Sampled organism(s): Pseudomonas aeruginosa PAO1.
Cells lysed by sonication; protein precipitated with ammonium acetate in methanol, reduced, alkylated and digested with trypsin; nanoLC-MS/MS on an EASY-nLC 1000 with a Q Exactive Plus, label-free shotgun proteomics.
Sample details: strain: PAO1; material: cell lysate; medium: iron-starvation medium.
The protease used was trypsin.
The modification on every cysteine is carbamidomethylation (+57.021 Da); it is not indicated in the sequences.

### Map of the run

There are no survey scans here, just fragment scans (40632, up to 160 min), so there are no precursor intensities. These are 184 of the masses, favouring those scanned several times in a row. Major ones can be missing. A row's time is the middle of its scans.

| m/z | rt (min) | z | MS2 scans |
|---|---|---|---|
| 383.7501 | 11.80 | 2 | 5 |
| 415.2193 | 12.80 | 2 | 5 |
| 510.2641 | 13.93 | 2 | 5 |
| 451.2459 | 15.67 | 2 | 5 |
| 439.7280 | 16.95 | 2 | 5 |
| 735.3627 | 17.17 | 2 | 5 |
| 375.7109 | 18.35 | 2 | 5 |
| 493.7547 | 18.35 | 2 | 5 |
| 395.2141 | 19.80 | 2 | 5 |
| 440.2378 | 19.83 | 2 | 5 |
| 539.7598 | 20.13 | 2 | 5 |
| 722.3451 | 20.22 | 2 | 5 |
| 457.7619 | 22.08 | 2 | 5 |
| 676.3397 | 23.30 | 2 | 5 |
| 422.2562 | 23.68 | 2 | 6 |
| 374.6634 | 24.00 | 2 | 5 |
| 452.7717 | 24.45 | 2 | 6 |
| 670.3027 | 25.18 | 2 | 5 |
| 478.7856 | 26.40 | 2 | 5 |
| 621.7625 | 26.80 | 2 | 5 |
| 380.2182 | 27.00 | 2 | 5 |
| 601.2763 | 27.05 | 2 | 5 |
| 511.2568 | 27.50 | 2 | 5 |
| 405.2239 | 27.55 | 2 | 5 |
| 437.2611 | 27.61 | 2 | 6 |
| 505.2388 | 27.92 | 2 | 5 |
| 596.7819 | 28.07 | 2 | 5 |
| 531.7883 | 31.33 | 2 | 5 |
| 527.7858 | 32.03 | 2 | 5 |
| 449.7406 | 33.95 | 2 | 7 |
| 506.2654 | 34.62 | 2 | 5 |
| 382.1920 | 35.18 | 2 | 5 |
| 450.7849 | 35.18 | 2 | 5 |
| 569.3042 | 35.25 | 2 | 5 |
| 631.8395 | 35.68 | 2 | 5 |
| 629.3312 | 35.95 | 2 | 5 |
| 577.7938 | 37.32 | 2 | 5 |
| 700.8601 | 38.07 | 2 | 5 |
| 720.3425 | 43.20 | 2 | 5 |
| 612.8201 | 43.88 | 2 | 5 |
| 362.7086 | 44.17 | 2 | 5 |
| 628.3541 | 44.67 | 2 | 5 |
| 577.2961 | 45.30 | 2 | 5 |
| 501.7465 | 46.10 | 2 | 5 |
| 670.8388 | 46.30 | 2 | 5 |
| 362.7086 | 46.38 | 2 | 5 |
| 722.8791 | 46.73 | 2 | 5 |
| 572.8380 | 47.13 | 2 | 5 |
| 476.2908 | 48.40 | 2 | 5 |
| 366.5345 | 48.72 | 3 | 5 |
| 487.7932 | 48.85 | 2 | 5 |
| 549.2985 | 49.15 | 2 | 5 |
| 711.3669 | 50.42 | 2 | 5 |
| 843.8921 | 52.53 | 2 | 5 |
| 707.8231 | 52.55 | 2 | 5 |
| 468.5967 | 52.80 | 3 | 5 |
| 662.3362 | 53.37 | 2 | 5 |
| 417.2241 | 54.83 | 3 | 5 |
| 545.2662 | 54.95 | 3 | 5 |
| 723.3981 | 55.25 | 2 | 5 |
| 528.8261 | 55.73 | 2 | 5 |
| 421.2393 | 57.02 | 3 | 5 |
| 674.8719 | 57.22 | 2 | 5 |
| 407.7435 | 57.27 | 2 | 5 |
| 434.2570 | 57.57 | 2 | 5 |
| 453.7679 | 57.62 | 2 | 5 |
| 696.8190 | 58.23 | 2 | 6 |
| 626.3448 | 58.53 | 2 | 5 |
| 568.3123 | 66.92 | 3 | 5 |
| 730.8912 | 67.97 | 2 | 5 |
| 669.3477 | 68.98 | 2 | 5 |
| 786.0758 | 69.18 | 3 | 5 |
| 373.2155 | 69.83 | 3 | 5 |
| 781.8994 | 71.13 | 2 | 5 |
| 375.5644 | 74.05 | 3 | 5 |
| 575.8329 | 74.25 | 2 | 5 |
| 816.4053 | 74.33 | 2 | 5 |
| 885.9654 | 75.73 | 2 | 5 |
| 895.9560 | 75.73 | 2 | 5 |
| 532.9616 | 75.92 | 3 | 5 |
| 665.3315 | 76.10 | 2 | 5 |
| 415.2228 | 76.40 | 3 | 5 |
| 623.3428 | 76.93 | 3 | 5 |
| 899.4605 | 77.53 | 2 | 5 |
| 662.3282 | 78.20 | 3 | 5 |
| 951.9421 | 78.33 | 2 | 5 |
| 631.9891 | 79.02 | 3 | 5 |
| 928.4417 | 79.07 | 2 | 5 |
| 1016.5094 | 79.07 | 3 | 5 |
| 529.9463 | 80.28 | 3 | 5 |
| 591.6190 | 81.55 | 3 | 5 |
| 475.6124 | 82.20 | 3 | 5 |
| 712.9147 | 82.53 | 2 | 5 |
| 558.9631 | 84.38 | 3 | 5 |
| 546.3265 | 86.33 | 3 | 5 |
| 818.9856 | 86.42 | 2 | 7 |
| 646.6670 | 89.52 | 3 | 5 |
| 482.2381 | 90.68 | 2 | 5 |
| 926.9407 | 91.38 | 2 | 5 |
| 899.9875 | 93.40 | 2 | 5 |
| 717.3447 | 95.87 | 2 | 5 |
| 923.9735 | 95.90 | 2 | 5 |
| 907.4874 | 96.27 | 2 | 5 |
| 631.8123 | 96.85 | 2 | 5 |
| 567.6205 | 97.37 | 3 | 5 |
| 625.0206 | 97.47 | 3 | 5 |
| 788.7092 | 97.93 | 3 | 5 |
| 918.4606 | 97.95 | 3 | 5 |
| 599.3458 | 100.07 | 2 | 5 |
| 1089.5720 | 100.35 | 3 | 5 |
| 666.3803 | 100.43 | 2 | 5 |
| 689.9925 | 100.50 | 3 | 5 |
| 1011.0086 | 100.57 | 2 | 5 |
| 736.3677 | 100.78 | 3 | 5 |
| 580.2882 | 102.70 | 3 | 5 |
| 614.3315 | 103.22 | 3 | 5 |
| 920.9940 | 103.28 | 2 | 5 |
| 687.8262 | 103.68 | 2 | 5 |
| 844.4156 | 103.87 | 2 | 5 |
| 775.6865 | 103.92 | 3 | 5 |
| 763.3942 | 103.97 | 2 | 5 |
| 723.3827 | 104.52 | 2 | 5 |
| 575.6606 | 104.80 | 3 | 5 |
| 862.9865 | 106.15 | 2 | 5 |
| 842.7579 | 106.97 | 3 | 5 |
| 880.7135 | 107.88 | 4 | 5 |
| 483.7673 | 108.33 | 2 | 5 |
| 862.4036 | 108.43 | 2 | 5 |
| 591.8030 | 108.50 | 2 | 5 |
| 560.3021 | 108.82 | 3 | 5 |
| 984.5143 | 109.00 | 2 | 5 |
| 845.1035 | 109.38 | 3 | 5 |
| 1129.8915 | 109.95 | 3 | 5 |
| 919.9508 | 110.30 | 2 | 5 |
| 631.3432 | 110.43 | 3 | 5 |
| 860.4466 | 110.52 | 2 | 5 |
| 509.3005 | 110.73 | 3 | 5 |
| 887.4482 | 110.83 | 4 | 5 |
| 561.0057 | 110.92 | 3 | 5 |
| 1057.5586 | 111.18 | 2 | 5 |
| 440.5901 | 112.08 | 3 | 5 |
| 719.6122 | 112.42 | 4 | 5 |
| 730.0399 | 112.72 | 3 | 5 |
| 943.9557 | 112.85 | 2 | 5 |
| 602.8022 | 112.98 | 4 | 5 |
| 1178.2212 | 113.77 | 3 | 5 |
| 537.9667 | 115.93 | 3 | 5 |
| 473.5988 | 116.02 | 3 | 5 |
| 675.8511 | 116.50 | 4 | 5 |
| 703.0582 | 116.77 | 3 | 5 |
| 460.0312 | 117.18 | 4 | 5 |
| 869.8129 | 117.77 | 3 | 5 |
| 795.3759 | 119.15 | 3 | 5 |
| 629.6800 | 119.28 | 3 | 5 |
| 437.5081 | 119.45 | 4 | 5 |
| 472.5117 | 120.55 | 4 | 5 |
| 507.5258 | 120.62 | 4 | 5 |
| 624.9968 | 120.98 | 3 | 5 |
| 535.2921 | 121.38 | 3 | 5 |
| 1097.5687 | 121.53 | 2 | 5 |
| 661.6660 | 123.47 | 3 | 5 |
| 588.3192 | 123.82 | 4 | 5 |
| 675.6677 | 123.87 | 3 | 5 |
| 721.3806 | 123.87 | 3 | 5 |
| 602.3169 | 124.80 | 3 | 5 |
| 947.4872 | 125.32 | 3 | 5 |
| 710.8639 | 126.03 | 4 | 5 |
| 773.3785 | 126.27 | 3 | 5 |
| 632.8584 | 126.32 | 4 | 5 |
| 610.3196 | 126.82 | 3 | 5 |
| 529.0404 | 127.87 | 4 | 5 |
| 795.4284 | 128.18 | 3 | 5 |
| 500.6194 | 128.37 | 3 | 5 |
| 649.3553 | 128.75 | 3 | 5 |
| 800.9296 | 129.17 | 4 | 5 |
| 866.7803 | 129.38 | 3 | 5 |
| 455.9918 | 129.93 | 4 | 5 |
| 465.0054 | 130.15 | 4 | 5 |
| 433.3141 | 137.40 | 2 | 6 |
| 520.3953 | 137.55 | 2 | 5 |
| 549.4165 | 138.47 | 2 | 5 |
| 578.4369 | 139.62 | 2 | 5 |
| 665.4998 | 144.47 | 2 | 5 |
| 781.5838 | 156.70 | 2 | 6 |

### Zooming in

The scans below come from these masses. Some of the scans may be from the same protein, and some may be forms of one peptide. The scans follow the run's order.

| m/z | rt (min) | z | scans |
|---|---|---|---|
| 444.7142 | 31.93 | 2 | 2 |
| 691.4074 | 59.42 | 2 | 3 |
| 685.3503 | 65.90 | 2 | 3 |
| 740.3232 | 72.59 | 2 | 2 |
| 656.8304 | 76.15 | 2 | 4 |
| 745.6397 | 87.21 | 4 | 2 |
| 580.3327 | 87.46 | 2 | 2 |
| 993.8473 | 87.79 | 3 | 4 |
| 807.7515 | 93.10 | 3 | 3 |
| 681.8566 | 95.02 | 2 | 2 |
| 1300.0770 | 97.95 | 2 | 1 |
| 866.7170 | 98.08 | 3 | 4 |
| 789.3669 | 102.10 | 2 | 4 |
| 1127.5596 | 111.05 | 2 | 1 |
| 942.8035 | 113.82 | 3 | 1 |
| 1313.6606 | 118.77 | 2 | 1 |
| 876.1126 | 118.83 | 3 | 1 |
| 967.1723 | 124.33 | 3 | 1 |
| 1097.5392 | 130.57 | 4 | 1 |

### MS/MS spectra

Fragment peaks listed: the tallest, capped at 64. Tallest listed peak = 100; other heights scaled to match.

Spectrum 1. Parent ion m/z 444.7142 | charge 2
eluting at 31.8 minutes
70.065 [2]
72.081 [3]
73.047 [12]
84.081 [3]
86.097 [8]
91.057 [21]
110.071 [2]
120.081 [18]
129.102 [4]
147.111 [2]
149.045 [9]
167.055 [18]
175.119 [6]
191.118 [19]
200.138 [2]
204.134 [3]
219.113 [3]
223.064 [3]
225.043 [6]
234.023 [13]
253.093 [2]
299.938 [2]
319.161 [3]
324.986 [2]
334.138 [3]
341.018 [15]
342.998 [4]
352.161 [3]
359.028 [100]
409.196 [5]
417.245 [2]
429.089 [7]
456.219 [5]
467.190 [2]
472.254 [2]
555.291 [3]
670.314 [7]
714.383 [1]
Plausible peptides:
1) AFDVHDGK | 0.99
Protein: Glucose dehydrogenase (gcd, Q9I1I5)
Assignments:
  147.111 y1
  204.134 y2
  319.161 y3
  456.219 y4
  555.291 y5
  670.314 y6
  409.196 y7++
  219.113 b2
  334.138 b3
  129.102 y1-H2O
  191.118 a2
  352.161 int DVH
  467.190 int DVHD
  72.081 V immonium
  84.081 K-NH3 immonium
  110.071 H immonium
  120.081 F immonium

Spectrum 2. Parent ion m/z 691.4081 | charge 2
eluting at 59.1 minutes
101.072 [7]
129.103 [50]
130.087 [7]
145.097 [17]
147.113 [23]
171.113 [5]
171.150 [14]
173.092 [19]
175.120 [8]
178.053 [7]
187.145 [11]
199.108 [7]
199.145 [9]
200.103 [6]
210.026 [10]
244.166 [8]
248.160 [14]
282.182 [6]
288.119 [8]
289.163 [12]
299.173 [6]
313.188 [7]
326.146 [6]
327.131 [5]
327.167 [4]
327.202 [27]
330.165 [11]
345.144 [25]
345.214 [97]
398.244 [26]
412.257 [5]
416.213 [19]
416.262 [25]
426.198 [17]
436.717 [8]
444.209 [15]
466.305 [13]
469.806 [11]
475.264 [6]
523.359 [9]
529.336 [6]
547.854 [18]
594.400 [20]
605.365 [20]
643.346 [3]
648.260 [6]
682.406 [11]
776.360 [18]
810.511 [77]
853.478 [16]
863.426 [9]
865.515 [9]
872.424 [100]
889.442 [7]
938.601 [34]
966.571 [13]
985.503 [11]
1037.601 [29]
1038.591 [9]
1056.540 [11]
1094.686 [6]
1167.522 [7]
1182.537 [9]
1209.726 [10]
Plausible peptides:
1) TADGVKPALIAPTK | 0.99
Protein: Glucose dehydrogenase (gcd, Q9I1I5)
Assignments:
  147.113 y1
  248.160 y2
  345.214 y3
  529.336 y5
  810.511 y8
  938.601 y9
  469.806 y9++
  1094.686 y11
  547.854 y11++
  1209.726 y12
  605.365 y12++
  173.092 b2
  288.119 b3
  345.144 b4
  444.209 b5
  853.478 b9
  966.571 b10
  1037.601 b11
  129.103 y1-H2O
  130.087 y1-NH3
  327.202 y3-H2O
  398.244 y4-H2O
  327.131 b4-H2O
  426.198 b5-H2O
  145.097 a2
  416.213 a5
  682.406 p-H2O++
  171.113 int PT-CO
  199.108 int PT
  282.182 int PAL
  466.305 int PALIA
Another precursor seems to contribute: VVQALPGQDAASAR (2+), giving y1 175.120, b2 199.145, y5 475.264, y9 872.424, y10 985.503, y11 1056.540

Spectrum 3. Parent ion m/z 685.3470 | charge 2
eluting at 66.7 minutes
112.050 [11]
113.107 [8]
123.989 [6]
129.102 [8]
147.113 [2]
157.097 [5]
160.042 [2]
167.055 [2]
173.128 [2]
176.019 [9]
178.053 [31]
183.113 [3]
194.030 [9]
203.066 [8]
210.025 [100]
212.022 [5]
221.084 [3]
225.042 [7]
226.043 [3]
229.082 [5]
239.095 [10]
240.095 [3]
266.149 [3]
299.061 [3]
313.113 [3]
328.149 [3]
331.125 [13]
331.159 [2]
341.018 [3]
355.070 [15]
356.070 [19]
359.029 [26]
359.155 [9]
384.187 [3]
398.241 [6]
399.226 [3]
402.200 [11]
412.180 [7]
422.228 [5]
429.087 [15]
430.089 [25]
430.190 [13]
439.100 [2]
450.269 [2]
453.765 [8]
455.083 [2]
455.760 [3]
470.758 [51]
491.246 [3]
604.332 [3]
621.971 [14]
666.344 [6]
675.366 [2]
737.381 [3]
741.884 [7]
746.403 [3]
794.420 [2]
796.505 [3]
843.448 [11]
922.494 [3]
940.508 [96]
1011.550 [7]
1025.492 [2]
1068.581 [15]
Plausible peptides:
1) SDVGAPPAALSEAGK | 0.90
Protein: Glucose dehydrogenase (gcd, Q9I1I5)
Assignments:
  147.113 y1
  491.246 y5
  604.332 y6
  675.366 y7
  746.403 y8
  843.448 y9
  422.228 y9++
  940.508 y10
  470.758 y10++
  1011.550 y11
  203.066 b2
  359.155 b4
  430.190 b5
  129.102 y1-H2O
  922.494 y10-H2O
  412.180 b5-H2O
  331.159 a4
  402.200 a5
  266.149 int APP
  450.269 int PPAAL

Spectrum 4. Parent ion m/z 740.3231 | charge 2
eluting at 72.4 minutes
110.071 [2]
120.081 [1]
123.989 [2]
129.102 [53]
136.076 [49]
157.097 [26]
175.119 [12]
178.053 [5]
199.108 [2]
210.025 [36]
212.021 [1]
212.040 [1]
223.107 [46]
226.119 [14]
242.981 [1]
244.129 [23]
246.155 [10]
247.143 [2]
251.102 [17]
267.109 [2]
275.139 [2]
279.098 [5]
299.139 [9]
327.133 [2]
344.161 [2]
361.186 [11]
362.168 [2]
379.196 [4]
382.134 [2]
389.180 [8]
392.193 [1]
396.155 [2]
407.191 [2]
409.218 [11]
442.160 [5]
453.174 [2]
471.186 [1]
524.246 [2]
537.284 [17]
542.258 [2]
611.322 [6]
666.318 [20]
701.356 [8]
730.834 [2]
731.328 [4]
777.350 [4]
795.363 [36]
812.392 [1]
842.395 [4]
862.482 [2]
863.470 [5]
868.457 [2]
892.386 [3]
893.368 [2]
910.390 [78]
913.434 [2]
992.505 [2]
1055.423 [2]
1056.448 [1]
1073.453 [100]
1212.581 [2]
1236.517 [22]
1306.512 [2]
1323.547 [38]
Plausible peptides:
1) GVSYYDEEQYAR | 0.99
Protein: Glucose dehydrogenase (gcd, Q9I1I5)
Assignments:
  175.119 y1
  246.155 y2
  409.218 y3
  666.318 y5
  795.363 y6
  910.390 y7
  1073.453 y8
  1236.517 y9
  1323.547 y10
  157.097 b2
  244.129 b3
  407.191 b4
  392.193 y3-NH3
  777.350 y6-H2O
  892.386 y7-H2O
  893.368 y7-NH3
  1306.512 y10-NH3
  226.119 b3-H2O
  389.180 b4-H2O
  129.102 a2
  379.196 a4
  223.107 int SY-CO
  251.102 int SY
  279.098 int YD
  299.139 int YY-CO
  327.133 int YY
  442.160 int YYD
  136.076 Y immonium

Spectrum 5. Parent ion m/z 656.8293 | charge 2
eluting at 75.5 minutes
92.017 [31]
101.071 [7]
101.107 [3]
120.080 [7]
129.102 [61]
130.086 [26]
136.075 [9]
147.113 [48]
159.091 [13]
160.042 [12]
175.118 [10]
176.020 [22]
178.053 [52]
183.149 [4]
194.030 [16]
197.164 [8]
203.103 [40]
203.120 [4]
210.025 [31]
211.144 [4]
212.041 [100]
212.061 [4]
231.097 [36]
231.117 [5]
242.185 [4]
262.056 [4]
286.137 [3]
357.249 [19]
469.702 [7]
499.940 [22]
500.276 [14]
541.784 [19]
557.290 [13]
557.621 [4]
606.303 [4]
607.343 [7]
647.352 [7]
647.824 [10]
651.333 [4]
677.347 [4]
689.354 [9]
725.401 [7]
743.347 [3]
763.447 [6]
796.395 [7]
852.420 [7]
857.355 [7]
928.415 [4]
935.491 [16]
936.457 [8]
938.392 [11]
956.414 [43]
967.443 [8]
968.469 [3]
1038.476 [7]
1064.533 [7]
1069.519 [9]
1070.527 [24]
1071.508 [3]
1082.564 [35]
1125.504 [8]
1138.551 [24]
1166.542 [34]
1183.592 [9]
Plausible peptides:
1) TEFGDRYSPLK | 0.99
Protein: Glucose dehydrogenase (gcd, Q9I1I5)
Assignments:
  147.113 y1
  357.249 y3
  607.343 y5
  763.447 y6
  935.491 y8
  1082.564 y9
  541.784 y9++
  606.303 y10++
  231.097 b2
  956.414 b8
  1166.542 b10
  129.102 y1-H2O
  130.086 y1-NH3
  242.185 y2-H2O
  938.392 b8-H2O
  469.702 b8-H2O++
  203.103 a2
  928.415 a8
  1138.551 a10
  647.824 p-H2O++
  101.107 K immonium
  120.080 F immonium
  136.075 Y immonium

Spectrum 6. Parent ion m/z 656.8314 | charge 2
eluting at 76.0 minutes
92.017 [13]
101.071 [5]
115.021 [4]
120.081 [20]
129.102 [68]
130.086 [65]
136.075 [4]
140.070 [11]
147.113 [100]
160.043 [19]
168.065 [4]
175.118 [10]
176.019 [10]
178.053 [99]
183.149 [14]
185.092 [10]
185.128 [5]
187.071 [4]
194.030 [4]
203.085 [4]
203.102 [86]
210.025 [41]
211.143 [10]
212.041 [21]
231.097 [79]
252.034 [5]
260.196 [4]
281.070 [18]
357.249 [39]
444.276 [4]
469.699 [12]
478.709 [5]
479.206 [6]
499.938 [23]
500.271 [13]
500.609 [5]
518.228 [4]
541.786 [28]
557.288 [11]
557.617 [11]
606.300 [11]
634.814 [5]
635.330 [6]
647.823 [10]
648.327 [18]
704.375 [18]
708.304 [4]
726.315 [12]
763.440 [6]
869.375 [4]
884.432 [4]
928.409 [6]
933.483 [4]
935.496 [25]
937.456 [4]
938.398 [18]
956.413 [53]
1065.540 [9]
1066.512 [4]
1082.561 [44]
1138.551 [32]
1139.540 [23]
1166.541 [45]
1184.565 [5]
Same precursor as scan 5. Shared peaks include scan 5's b10, y1, y3, y6, y8, y9, y9++ and y10++.
Plausible peptides:
1) TEFGDRYSPLK | 0.99
Protein: Glucose dehydrogenase (gcd, Q9I1I5)
Assignments:
  147.113 y1
  260.196 y2
  357.249 y3
  444.276 y4
  763.440 y6
  935.496 y8
  1082.561 y9
  541.786 y9++
  606.300 y10++
  231.097 b2
  869.375 b7
  956.413 b8
  478.709 b8++
  1166.541 b10
  129.102 y1-H2O
  130.086 y1-NH3
  1065.540 y9-NH3
  938.398 b8-H2O
  469.699 b8-H2O++
  518.228 b9-H2O++
  203.102 a2
  928.409 a8
  1138.551 a10
  647.823 p-H2O++
  648.327 p-NH3++
  183.149 int PL-CO
  185.092 int SP
  211.143 int PL
  120.081 F immonium
  136.075 Y immonium
  479.206 b8++ isotope

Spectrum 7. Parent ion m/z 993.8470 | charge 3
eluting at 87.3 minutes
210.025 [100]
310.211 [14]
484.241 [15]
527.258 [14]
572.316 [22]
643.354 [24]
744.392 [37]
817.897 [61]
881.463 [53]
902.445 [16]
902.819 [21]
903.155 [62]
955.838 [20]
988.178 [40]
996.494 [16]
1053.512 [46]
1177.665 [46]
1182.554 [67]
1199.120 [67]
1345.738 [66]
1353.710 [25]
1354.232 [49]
Plausible peptides:
1) DGTPIVPIREVPAPQGAVEGDHTAPTQAR | 0.90
Protein: Glucose dehydrogenase (gcd, Q9I1I5)
Assignments:
  572.316 y5
  643.354 y6
  744.392 y7
  881.463 y8
  996.494 y9
  1053.512 y10
  527.258 y10++
  1182.554 y11
  817.897 y16++
  1199.120 y23++
  1353.710 y26++
  902.819 y26+++
  484.241 b5
  1177.665 b11
  1345.738 b13
  988.178 p-NH3+++
  310.211 int PIV
  903.155 y26+++ isotope

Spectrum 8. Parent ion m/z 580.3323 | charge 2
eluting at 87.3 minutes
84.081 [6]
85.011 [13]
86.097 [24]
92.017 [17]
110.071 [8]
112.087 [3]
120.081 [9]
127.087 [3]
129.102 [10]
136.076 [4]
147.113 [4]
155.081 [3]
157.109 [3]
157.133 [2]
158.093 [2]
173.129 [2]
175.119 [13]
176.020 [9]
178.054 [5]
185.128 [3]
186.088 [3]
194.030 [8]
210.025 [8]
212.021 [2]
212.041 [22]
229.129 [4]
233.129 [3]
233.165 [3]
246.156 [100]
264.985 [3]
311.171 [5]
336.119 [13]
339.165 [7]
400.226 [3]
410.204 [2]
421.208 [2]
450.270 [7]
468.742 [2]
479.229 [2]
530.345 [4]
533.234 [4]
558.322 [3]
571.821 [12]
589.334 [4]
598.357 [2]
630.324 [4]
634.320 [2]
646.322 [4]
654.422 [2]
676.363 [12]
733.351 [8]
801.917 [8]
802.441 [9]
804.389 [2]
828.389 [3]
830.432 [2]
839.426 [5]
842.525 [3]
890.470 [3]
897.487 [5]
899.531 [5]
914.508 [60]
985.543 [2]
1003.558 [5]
Plausible peptides:
1) RLFLPTADAR | 0.99
Protein: Glucose dehydrogenase (gcd, Q9I1I5)
Assignments:
  175.119 y1
  246.156 y2
  630.324 y6
  890.470 y8
  1003.558 y9
  530.345 b4
  914.508 b8
  985.543 b9
  157.109 y1-H2O
  158.093 y1-NH3
  229.129 y2-NH3
  897.487 b8-NH3
  571.821 p-NH3++
  86.097 L/I immonium
  112.087 R-NH3 immonium
  120.081 F immonium

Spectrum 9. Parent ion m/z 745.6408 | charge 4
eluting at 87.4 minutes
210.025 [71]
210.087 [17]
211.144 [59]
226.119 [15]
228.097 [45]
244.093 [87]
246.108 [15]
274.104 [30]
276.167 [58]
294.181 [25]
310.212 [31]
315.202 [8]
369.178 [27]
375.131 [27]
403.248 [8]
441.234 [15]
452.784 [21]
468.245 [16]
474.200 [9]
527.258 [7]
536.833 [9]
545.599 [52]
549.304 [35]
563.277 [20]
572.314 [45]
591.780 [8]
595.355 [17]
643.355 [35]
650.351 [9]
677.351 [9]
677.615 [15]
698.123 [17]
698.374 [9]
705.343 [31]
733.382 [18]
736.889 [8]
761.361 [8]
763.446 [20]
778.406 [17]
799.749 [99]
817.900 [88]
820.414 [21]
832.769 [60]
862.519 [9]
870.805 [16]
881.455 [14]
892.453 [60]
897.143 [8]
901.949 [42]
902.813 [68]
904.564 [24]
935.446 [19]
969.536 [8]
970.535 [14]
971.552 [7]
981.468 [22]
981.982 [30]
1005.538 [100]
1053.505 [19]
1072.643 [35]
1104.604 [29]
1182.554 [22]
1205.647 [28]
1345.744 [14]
Same neutral mass as scan 7, at another charge and at about the same time. The peaks in common include that scan's y5, y6, y8, y10, y10++, y11, y16++ and y26+++.
Plausible peptides:
1) DGTPIVPIREVPAPQGAVEGDHTAPTQAR | 0.90
Protein: Glucose dehydrogenase (gcd, Q9I1I5)
Assignments:
  572.314 y5
  643.355 y6
  881.455 y8
  441.234 y8++
  1053.505 y10
  527.258 y10++
  1182.554 y11
  591.780 y11++
  705.343 y14++
  817.900 y16++
  545.599 y16+++
  901.949 y18++
  799.749 y23+++
  832.769 y24+++
  902.813 y26+++
  274.104 b3
  1345.744 b13
  246.108 a3
  310.212 int PIV
  595.355 int PIREV
Another precursor seems to contribute: EGVTVLNQTPSAFK (2+), giving y2 294.181, y5 549.304, y6 650.351, y7 778.406, y8 892.453, y9 1005.538, y10 1104.604, y11 1205.647

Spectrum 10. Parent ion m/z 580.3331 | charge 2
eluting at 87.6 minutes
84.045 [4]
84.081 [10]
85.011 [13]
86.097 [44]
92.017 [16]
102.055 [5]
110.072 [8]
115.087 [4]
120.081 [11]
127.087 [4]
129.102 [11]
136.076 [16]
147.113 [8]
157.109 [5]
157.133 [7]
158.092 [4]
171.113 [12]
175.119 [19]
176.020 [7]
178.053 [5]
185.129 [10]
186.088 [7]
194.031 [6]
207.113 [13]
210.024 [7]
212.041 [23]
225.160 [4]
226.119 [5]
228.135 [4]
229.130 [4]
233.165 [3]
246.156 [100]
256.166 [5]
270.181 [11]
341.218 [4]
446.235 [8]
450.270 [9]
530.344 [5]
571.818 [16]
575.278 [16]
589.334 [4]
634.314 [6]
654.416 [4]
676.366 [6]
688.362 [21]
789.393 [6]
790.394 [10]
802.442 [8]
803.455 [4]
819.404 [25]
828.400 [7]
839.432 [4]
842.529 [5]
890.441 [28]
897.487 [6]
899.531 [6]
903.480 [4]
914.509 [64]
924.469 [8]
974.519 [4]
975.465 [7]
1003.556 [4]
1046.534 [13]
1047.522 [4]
Same precursor as scan 8 and at about the same time. The peaks in common include that scan's b4, b8, y1, y2 and y9.
Plausible peptides:
1) RLFLPTADAR | 0.90
Protein: Glucose dehydrogenase (gcd, Q9I1I5)
Assignments:
  175.119 y1
  246.156 y2
  1003.556 y9
  530.344 b4
  914.509 b8
  157.109 y1-H2O
  158.092 y1-NH3
  229.130 y2-NH3
  897.487 b8-NH3
  571.818 p-NH3++
  86.097 L/I immonium
  120.081 F immonium
Another precursor seems to contribute: IGVAMIEAAER (2+), giving b2 171.113, b3 270.181, b4 341.218, y4 446.235, y5 575.278, y6 688.362, y7 819.404, y8 890.441, y10 1046.534

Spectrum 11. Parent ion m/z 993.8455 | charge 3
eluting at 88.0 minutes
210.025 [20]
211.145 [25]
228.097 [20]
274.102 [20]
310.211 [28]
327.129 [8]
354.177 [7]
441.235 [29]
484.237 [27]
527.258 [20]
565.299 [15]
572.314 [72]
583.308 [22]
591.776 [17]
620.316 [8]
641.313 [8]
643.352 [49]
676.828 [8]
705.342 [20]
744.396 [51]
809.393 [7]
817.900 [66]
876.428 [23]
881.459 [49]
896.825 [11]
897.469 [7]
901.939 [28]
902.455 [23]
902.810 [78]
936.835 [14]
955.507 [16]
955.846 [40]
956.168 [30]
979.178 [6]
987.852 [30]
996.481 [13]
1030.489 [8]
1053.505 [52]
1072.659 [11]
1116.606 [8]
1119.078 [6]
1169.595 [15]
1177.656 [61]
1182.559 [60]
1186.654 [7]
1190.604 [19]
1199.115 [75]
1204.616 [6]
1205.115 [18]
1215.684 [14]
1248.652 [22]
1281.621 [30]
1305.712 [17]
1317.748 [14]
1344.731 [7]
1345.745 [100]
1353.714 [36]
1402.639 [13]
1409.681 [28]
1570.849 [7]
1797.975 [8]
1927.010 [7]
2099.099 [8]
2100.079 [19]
Same precursor as scan 7. The peaks in common include that scan's y9, y10, y10++, y11, y16++, y23++, y26++ and y26+++.
Plausible peptides:
1) DGTPIVPIREVPAPQGAVEGDHTAPTQAR | 0.99
Protein: Glucose dehydrogenase (gcd, Q9I1I5)
Assignments:
  572.314 y5
  643.352 y6
  744.396 y7
  881.459 y8
  441.235 y8++
  996.481 y9
  1053.505 y10
  527.258 y10++
  1182.559 y11
  591.776 y11++
  1281.621 y12
  641.313 y12++
  676.828 y13++
  1409.681 y14
  705.342 y14++
  817.900 y16++
  901.939 y18++
  1199.115 y23++
  1248.652 y24++
  1353.714 y26++
  902.810 y26+++
  274.102 b3
  484.237 b5
  583.308 b6
  1177.656 b11
  1345.745 b13
  1570.849 b15
  1797.975 b18
  1927.010 b19
  2099.099 b21
  1204.616 b24++
  809.393 y16-NH3++
  1190.604 y23-NH3++
  1344.731 y26-H2O++
  565.299 b6-H2O
  955.507 b19-NH3++
  1317.748 a13
  987.852 p-H2O+++
  211.145 int PI
  310.211 int PIV
  354.177 int APQG
  1205.115 b24++ isotope

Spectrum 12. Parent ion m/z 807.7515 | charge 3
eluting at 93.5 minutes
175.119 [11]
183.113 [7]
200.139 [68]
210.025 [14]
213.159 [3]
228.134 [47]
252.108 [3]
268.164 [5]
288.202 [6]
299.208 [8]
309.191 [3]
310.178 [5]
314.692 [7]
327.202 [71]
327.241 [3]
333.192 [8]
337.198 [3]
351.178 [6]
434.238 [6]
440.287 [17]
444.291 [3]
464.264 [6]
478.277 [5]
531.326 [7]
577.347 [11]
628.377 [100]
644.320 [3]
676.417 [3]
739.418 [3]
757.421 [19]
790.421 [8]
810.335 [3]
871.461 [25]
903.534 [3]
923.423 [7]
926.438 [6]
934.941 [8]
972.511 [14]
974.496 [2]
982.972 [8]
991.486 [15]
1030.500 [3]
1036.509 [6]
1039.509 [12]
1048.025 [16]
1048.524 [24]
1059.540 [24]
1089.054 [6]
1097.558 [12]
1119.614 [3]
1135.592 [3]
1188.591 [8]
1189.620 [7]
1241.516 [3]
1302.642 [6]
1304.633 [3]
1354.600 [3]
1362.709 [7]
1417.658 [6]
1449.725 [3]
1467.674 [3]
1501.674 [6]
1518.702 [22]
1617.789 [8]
Plausible peptides:
1) NLVIIGGHVTDNESTNEPSGVIR | 0.99
Protein: Glucose dehydrogenase (gcd, Q9I1I5)
Assignments:
  175.119 y1
  288.202 y2
  444.291 y4
  531.326 y5
  628.377 y6
  314.692 y6++
  757.421 y7
  871.461 y8
  972.511 y9
  1059.540 y10
  1188.591 y11
  1302.642 y12
  1417.658 y13
  1518.702 y14
  1617.789 y15
  934.941 y18++
  991.486 y19++
  1048.025 y20++
  1097.558 y21++
  228.134 b2
  327.202 b3
  440.287 b4
  903.534 b9
  1119.614 b11
  1362.709 b13
  1449.725 b14
  739.418 y7-H2O
  1501.674 y14-NH3
  982.972 y19-NH3++
  1039.509 y20-NH3++
  1089.054 y21-NH3++
  309.191 b3-H2O
  310.178 b3-NH3
  200.139 a2
  299.208 a3
  213.159 int LV
  252.108 int GGH
  351.178 int GGHV
  1048.524 y20++ isotope

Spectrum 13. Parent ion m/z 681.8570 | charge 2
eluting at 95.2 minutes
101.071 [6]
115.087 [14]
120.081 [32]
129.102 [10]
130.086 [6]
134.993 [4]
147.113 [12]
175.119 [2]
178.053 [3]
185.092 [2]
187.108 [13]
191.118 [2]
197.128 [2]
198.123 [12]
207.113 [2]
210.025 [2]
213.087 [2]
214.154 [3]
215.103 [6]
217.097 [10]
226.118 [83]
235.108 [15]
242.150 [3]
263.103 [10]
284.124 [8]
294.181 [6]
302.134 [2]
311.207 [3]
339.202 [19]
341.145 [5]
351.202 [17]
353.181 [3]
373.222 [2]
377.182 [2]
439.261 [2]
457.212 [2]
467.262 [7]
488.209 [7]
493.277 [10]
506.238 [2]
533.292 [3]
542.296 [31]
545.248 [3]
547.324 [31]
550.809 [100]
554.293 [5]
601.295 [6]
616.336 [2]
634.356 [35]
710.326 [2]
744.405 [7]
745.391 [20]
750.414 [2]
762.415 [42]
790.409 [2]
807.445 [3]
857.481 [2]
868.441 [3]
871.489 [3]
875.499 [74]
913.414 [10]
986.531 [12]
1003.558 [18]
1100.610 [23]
Plausible peptides:
1) FDPQIQSPVGFK | 0.99
Protein: Glucose dehydrogenase (gcd, Q9I1I5)
Assignments:
  147.113 y1
  294.181 y2
  351.202 y3
  547.324 y5
  634.356 y6
  762.415 y7
  875.499 y8
  1003.558 y9
  1100.610 y10
  550.809 y10++
  263.103 b2
  488.209 b4
  601.295 b5
  129.102 y1-H2O
  130.086 y1-NH3
  744.405 y7-H2O
  745.391 y7-NH3
  857.481 y8-H2O
  986.531 y9-NH3
  493.277 y9-H2O++
  542.296 y10-NH3++
  235.108 a2
  185.092 int SP
  197.128 int PV
  198.123 int PQ-CO
  213.087 int DP
  214.154 int QI-CO
  226.118 int PQ
  242.150 int QI
  339.202 int PQI
  341.145 int DPQ
  467.262 int PQIQ
  554.293 int PQIQS
  101.071 Q immonium
  120.081 F immonium

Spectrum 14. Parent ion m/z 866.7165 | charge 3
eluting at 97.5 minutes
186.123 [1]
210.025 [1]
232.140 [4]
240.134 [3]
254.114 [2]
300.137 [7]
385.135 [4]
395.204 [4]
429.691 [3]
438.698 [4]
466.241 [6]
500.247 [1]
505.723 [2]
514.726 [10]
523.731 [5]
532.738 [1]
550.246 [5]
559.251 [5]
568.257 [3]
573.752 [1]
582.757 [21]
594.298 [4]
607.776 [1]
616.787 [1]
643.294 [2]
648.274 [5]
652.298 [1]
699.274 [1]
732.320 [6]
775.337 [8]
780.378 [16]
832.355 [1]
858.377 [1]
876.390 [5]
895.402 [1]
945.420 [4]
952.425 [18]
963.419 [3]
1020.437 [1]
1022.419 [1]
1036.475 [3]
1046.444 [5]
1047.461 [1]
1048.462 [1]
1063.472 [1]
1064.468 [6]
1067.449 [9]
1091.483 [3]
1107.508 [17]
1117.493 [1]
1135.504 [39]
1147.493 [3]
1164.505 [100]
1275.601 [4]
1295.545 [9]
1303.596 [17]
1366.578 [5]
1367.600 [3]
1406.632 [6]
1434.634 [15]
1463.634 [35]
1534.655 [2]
Plausible peptides:
1) IDRDSGMTSTAPAMPDGDWQAYGR | 0.99
Protein: Glucose dehydrogenase (gcd, Q9I1I5)
Assignments:
  232.140 y2
  395.204 y3
  466.241 y4
  594.298 y5
  780.378 y6
  895.402 y7
  952.425 y8
  1067.449 y9
  1164.505 y10
  582.757 y10++
  1295.545 y11
  648.274 y11++
  1366.578 y12
  1463.634 y13
  732.320 y13++
  1534.655 y14
  500.247 b4
  775.337 b7
  876.390 b8
  438.698 b8++
  963.419 b9
  1064.468 b10
  532.738 b10++
  1135.504 b11
  568.257 b11++
  616.787 b12++
  1303.596 b13
  652.298 b13++
  1434.634 b14
  1147.493 y10-NH3
  573.752 y10-H2O++
  858.377 b8-H2O
  429.691 b8-H2O++
  945.420 b9-H2O
  1046.444 b10-H2O
  523.731 b10-H2O++
  1117.493 b11-H2O
  559.251 b11-H2O++
  607.776 b12-H2O++
  643.294 b13-H2O++
  1036.475 a10
  1107.508 a11
  1275.601 a13
  1406.632 a14
  240.134 int APA
  300.137 int PAM
  385.135 int PDGD
  699.274 int PDGDWQ

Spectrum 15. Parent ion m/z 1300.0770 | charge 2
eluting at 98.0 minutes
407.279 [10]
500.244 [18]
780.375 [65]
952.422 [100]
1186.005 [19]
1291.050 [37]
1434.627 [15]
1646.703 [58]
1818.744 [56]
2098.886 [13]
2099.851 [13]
Plausible peptides:
1) IDRDSGMTSTAPAMPDGDWQAYGR picked at isotope +1 | 0.60
2) another sequence or form | 0.40
Protein: Glucose dehydrogenase (gcd, Q9I1I5), if the peptide is right
Assignments:
  780.375 y6
  952.422 y8
  2098.886 y20
  500.244 b4
  1434.627 b14
  1646.703 b16
  1818.744 b18
  1291.050 p-NH3++

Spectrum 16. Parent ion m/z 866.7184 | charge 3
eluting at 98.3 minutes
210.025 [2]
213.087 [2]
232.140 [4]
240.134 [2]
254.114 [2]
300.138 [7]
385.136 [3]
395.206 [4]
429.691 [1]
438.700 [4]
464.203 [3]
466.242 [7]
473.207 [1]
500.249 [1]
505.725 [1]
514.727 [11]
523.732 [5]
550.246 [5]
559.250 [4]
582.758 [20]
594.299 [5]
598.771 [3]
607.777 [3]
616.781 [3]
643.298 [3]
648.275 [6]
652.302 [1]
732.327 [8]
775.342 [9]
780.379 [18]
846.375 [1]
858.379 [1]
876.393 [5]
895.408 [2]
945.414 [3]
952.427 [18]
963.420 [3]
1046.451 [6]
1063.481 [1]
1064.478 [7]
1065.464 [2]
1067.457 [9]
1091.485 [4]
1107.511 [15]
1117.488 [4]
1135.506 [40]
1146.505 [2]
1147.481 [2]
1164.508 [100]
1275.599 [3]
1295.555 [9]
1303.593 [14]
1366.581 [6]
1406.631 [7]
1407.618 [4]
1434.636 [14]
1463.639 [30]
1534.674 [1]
Same precursor as scan 14. The peaks in common include scan 14's y10, y10++, y11, y11++, y12, y13, y13++ and y14.
Plausible peptides:
1) IDRDSGMTSTAPAMPDGDWQAYGR | 0.99
Protein: Glucose dehydrogenase (gcd, Q9I1I5)
Assignments:
  232.140 y2
  395.206 y3
  466.242 y4
  594.299 y5
  780.379 y6
  895.408 y7
  952.427 y8
  1067.457 y9
  1164.508 y10
  582.758 y10++
  1295.555 y11
  648.275 y11++
  1366.581 y12
  1463.639 y13
  732.327 y13++
  1534.674 y14
  500.249 b4
  775.342 b7
  876.393 b8
  438.700 b8++
  963.420 b9
  1064.478 b10
  1135.506 b11
  616.781 b12++
  1303.593 b13
  652.302 b13++
  1434.636 b14
  1146.505 y10-H2O
  1147.481 y10-NH3
  858.379 b8-H2O
  429.691 b8-H2O++
  945.414 b9-H2O
  473.207 b9-H2O++
  1046.451 b10-H2O
  523.732 b10-H2O++
  1117.488 b11-H2O
  559.250 b11-H2O++
  607.777 b12-H2O++
  643.298 b13-H2O++
  1107.511 a11
  1275.599 a13
  213.087 int PD
  240.134 int APA
  300.138 int PAM
  385.136 int PDGD

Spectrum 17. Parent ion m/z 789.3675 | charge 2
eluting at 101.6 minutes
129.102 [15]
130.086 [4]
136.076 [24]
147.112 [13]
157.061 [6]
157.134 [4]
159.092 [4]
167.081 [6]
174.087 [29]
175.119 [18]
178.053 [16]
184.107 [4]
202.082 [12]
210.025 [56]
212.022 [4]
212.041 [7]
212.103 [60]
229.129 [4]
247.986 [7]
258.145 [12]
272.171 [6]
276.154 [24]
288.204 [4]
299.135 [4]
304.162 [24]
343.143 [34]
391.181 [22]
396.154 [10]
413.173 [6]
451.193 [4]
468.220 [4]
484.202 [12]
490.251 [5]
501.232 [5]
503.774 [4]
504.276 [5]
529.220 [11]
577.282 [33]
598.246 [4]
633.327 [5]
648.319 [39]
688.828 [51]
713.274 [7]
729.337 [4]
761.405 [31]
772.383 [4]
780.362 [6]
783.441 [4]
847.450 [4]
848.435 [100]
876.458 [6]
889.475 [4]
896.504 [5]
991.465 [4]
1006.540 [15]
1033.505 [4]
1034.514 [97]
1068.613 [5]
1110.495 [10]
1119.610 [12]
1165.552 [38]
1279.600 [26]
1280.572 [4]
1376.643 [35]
Plausible peptides:
1) NSPNMWSLASVDEK | 0.99
Protein: Glucose dehydrogenase (gcd, Q9I1I5)
Assignments:
  147.112 y1
  276.154 y2
  391.181 y3
  490.251 y4
  577.282 y5
  648.319 y6
  761.405 y7
  848.435 y8
  1034.514 y9
  1165.552 y10
  1279.600 y11
  1376.643 y12
  688.828 y12++
  202.082 b2
  299.135 b3
  413.173 b4
  129.102 y1-H2O
  130.086 y1-NH3
  258.145 y2-H2O
  396.154 b4-NH3
  713.274 b6-NH3
  174.087 a2
  780.362 p-H2O++
  184.107 int PN-CO
  212.103 int PN
  343.143 int PNM
  529.220 int PNMW
  729.337 int PNMWSL
  159.092 W immonium

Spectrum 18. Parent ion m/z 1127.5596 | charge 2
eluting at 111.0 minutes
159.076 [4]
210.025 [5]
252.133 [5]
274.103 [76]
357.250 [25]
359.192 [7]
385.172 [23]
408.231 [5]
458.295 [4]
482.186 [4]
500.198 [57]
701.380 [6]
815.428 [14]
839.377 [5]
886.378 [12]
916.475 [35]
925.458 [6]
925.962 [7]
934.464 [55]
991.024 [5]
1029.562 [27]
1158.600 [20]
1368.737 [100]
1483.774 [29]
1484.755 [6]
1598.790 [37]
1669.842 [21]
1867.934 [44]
Plausible peptides:
1) TGDLPTADDPLELTNENTPLK | 0.99
Protein: Glucose dehydrogenase (gcd, Q9I1I5)
Assignments:
  357.250 y3
  458.295 y4
  701.380 y6
  815.428 y7
  916.475 y8
  1029.562 y9
  1158.600 y10
  1368.737 y12
  1483.774 y13
  1598.790 y14
  1669.842 y15
  1867.934 y17
  934.464 y17++
  991.024 y18++
  159.076 b2
  274.103 b3
  886.378 b9
  925.458 y17-H2O++
  925.962 y17-NH3++
  385.172 int PTAD
  500.198 int PTADD

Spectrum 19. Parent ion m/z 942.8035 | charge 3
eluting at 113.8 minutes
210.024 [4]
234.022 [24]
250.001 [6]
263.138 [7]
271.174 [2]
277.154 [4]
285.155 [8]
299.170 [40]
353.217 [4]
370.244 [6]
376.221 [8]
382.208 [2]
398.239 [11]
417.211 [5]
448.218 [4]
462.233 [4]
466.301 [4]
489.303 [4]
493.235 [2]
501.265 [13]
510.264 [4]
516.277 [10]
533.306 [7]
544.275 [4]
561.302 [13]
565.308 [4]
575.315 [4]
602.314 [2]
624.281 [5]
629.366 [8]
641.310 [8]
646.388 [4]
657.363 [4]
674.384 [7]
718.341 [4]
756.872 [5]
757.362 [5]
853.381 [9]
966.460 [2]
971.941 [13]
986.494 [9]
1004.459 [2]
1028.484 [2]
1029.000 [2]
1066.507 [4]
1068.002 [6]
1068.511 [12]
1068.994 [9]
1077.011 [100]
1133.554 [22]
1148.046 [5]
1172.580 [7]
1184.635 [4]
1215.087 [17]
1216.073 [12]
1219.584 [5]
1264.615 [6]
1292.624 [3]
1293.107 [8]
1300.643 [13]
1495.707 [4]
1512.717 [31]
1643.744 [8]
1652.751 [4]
Plausible peptides:
1) LGQVYLPLGNQMPDQWGGNRTPGAEK | 0.99
Protein: Glucose dehydrogenase (gcd, Q9I1I5)
Assignments:
  501.265 y5
  602.314 y6
  986.494 y10
  1172.580 y11
  1300.643 y12
  1512.717 y14
  1643.744 y15
  971.941 y18++
  1028.484 y19++
  1077.011 y20++
  1133.554 y21++
  1215.087 y22++
  1264.615 y23++
  299.170 b3
  398.239 b4
  561.302 b5
  674.384 b6
  1068.002 y20-H2O++
  544.275 b5-NH3
  657.363 b6-NH3
  271.174 a3
  370.244 a4
  533.306 a5
  646.388 a6
  263.138 int VY
  277.154 int YL
  285.155 int GQV
  376.221 int VYL
  382.208 int PLGN
  448.218 int GQVY
  510.264 int PLGNQ
  641.310 int PLGNQM
  1068.511 y20-H2O++ isotope

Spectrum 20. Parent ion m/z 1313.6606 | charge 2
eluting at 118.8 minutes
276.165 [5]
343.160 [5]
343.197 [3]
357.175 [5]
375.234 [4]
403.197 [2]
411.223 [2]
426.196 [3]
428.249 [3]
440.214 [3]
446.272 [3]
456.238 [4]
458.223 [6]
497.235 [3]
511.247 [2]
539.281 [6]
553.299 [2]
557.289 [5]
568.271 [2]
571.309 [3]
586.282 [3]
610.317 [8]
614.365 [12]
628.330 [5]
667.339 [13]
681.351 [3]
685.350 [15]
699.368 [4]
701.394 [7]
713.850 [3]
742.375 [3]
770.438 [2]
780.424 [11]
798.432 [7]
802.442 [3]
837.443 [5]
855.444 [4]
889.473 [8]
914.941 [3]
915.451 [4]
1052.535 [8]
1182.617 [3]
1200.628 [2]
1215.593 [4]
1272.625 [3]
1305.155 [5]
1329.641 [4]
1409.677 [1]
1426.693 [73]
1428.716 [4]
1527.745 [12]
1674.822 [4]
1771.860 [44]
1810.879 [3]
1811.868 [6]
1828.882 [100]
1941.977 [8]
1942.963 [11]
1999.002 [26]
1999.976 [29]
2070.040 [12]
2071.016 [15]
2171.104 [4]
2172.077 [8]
Plausible peptides:
1) GAVDLTAGIGPFTPGGYYSTSPAAVTR | 0.99
Protein: Glucose dehydrogenase (gcd, Q9I1I5)
Assignments:
  276.165 y2
  375.234 y3
  446.272 y4
  614.365 y6
  701.394 y7
  802.442 y8
  889.473 y9
  1052.535 y10
  1215.593 y11
  1272.625 y12
  1329.641 y13
  1426.693 y14
  713.850 y14++
  1527.745 y15
  1674.822 y16
  1771.860 y17
  1828.882 y18
  914.941 y18++
  1941.977 y19
  1999.002 y20
  2070.040 y21
  2171.104 y22
  343.160 b4
  456.238 b5
  557.289 b6
  628.330 b7
  685.350 b8
  798.432 b9
  855.444 b10
  1200.628 b13
  1409.677 y14-NH3
  1810.879 y18-H2O
  1811.868 y18-NH3
  539.281 b6-H2O
  610.317 b7-H2O
  667.339 b8-H2O
  780.424 b9-H2O
  837.443 b10-H2O
  1182.617 b13-H2O
  428.249 a5
  770.438 a9
  1305.155 p-NH3++
  343.197 int LTAG
  357.175 int TSPA
  403.197 int GPFT
  915.451 y18++ isotope

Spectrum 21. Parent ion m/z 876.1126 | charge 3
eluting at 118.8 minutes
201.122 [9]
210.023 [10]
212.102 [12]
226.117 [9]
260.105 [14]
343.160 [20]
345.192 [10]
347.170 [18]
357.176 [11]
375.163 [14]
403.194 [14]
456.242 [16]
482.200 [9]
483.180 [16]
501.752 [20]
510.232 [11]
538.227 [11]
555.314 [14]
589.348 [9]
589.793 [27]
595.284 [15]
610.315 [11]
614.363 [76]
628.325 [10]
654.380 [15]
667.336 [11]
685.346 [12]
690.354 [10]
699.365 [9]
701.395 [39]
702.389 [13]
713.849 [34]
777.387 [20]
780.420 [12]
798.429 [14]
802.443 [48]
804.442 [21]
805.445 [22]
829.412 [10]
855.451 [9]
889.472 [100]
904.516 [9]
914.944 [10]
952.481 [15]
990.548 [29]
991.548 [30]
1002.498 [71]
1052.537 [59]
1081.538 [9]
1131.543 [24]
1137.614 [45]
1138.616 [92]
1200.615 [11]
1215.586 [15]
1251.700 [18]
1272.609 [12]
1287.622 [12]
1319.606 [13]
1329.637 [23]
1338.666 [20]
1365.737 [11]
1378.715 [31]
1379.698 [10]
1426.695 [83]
The same neutral mass as scan 20, at another charge and at about the same time. The peaks in common include that scan's y9, y10, y11, y12, y13, y14, y14++ and y18++.
Plausible peptides:
1) GAVDLTAGIGPFTPGGYYSTSPAAVTR | 0.99
Protein: Glucose dehydrogenase (gcd, Q9I1I5)
Assignments:
  614.363 y6
  701.395 y7
  802.443 y8
  889.472 y9
  1052.537 y10
  1215.586 y11
  1272.609 y12
  1329.637 y13
  1426.695 y14
  713.849 y14++
  914.944 y18++
  343.160 b4
  456.242 b5
  628.325 b7
  685.346 b8
  798.429 b9
  855.451 b10
  1200.615 b13
  829.412 y16-NH3++
  610.315 b7-H2O
  667.336 b8-H2O
  780.420 b9-H2O
  201.122 int VT
  212.102 int PGG
  357.176 int TSPA
  375.163 int PGGY
  403.194 int GPFT
  538.227 int PGGYY

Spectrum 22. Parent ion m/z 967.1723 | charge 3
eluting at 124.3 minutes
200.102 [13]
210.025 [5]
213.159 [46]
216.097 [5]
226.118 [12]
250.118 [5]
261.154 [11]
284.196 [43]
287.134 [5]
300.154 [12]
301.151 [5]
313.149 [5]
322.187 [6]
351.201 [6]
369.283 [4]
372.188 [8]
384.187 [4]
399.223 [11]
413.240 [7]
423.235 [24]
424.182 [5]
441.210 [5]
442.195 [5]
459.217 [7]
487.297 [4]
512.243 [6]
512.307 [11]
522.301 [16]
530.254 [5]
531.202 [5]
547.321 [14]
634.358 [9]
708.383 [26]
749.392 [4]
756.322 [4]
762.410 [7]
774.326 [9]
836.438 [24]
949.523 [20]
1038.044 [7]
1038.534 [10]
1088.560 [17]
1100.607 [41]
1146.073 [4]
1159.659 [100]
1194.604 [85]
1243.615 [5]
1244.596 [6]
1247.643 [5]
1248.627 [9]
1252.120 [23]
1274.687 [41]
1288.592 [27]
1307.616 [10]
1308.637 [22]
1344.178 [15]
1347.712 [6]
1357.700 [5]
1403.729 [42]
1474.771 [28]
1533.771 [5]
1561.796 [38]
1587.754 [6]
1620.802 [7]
Against scan 13, this peptide measures about 1536.80 Da heavier. Recurring here: that scan's y3, y5, y6, y7 and y10.
Plausible peptides:
1) VLALDPDTGAEIWRFDPQIQSPVGFK | 0.90
Protein: Glucose dehydrogenase (gcd, Q9I1I5)
Assignments:
  351.201 y3
  547.321 y5
  634.358 y6
  762.410 y7
  1100.607 y10
  1038.044 y18++
  1088.560 y19++
  1146.073 y20++
  1194.604 y21++
  1252.120 y22++
  1344.178 y24++
  213.159 b2
  284.196 b3
  512.307 b5
  300.154 int ALD
  313.149 int QSP
  413.240 int LALD
  442.195 int PDTGA

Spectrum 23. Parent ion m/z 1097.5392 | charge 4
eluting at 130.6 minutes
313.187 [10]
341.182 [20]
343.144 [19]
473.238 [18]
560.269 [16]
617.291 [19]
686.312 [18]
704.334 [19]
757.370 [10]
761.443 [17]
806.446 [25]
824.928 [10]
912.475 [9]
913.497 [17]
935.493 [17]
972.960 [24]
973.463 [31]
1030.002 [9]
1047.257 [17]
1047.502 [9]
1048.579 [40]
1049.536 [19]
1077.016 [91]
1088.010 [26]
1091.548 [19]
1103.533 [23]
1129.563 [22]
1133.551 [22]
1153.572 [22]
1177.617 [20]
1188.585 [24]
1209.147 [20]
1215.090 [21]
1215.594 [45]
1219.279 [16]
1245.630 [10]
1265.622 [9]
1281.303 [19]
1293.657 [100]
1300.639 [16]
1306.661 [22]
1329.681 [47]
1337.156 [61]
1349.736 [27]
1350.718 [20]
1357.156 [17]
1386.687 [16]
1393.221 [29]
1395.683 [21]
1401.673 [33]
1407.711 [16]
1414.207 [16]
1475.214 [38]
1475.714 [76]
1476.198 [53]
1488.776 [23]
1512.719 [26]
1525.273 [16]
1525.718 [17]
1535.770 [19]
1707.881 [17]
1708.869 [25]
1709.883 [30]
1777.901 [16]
Plausible peptides:
1) NSPNMWSLASVDEKLGQVYLPLGNQMPDQWGGNRTPGAEK picked at isotope +2 | 0.55
2) another sequence or form | 0.45
Protein: Glucose dehydrogenase (gcd, Q9I1I5), if the peptide is right
Assignments:
  1300.639 y12
  1512.719 y14
  1077.016 y20++
  1133.551 y21++
  1215.090 y22++
  1357.156 y25++
  1219.279 y34+++
  1281.303 y35+++
  1215.594 y22++ isotope

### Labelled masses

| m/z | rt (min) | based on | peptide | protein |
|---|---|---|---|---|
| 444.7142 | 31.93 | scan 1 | AFDVHDGK | gcd |
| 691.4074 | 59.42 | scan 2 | TADGVKPALIAPTK | gcd |
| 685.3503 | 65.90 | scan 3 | SDVGAPPAALSEAGK | gcd |
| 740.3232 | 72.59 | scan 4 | GVSYYDEEQYAR | gcd |
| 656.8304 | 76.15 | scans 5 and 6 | TEFGDRYSPLK | gcd |
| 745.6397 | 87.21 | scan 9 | DGTPIVPIREVPAPQGAVEGDHTAPTQAR | gcd |
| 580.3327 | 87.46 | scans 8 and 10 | RLFLPTADAR | gcd |
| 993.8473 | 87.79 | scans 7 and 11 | DGTPIVPIREVPAPQGAVEGDHTAPTQAR | gcd |
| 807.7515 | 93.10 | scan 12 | NLVIIGGHVTDNESTNEPSGVIR | gcd |
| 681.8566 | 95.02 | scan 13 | FDPQIQSPVGFK | gcd |
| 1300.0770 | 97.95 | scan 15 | IDRDSGMTSTAPAMPDGDWQAYGR picked at isotope +1 (uncertain) | gcd, if the peptide is right |
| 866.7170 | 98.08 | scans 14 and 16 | IDRDSGMTSTAPAMPDGDWQAYGR | gcd |
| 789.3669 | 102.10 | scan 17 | NSPNMWSLASVDEK | gcd |
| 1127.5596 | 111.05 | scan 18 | TGDLPTADDPLELTNENTPLK | gcd |
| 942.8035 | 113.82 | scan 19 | LGQVYLPLGNQMPDQWGGNRTPGAEK | gcd |
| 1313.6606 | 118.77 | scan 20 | GAVDLTAGIGPFTPGGYYSTSPAAVTR | gcd |
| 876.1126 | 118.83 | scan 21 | GAVDLTAGIGPFTPGGYYSTSPAAVTR | gcd |
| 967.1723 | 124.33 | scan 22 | VLALDPDTGAEIWRFDPQIQSPVGFK | gcd |
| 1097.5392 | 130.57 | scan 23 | NSPNMWSLASVDEKLGQVYLPLGNQMPDQWGGNRTPGAEK picked at isotope +2 (uncertain) | gcd, if the peptide is right |

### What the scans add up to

- Scans 1, 2, 3, 4, 5, 6, 7, 8, 9, 10, 11, 12, 13, 14, 16, 17, 18, 19, 20, 21 and 22: 15 peptides of Glucose dehydrogenase (gcd, Q9I1I5). These scans cover residues 152-186, 204-224, 238-263, 272-298, 307-316, 335-392, 417-456, 498-511 and 522-550 of its 803 residues. Scans 15 and 23 may belong here too.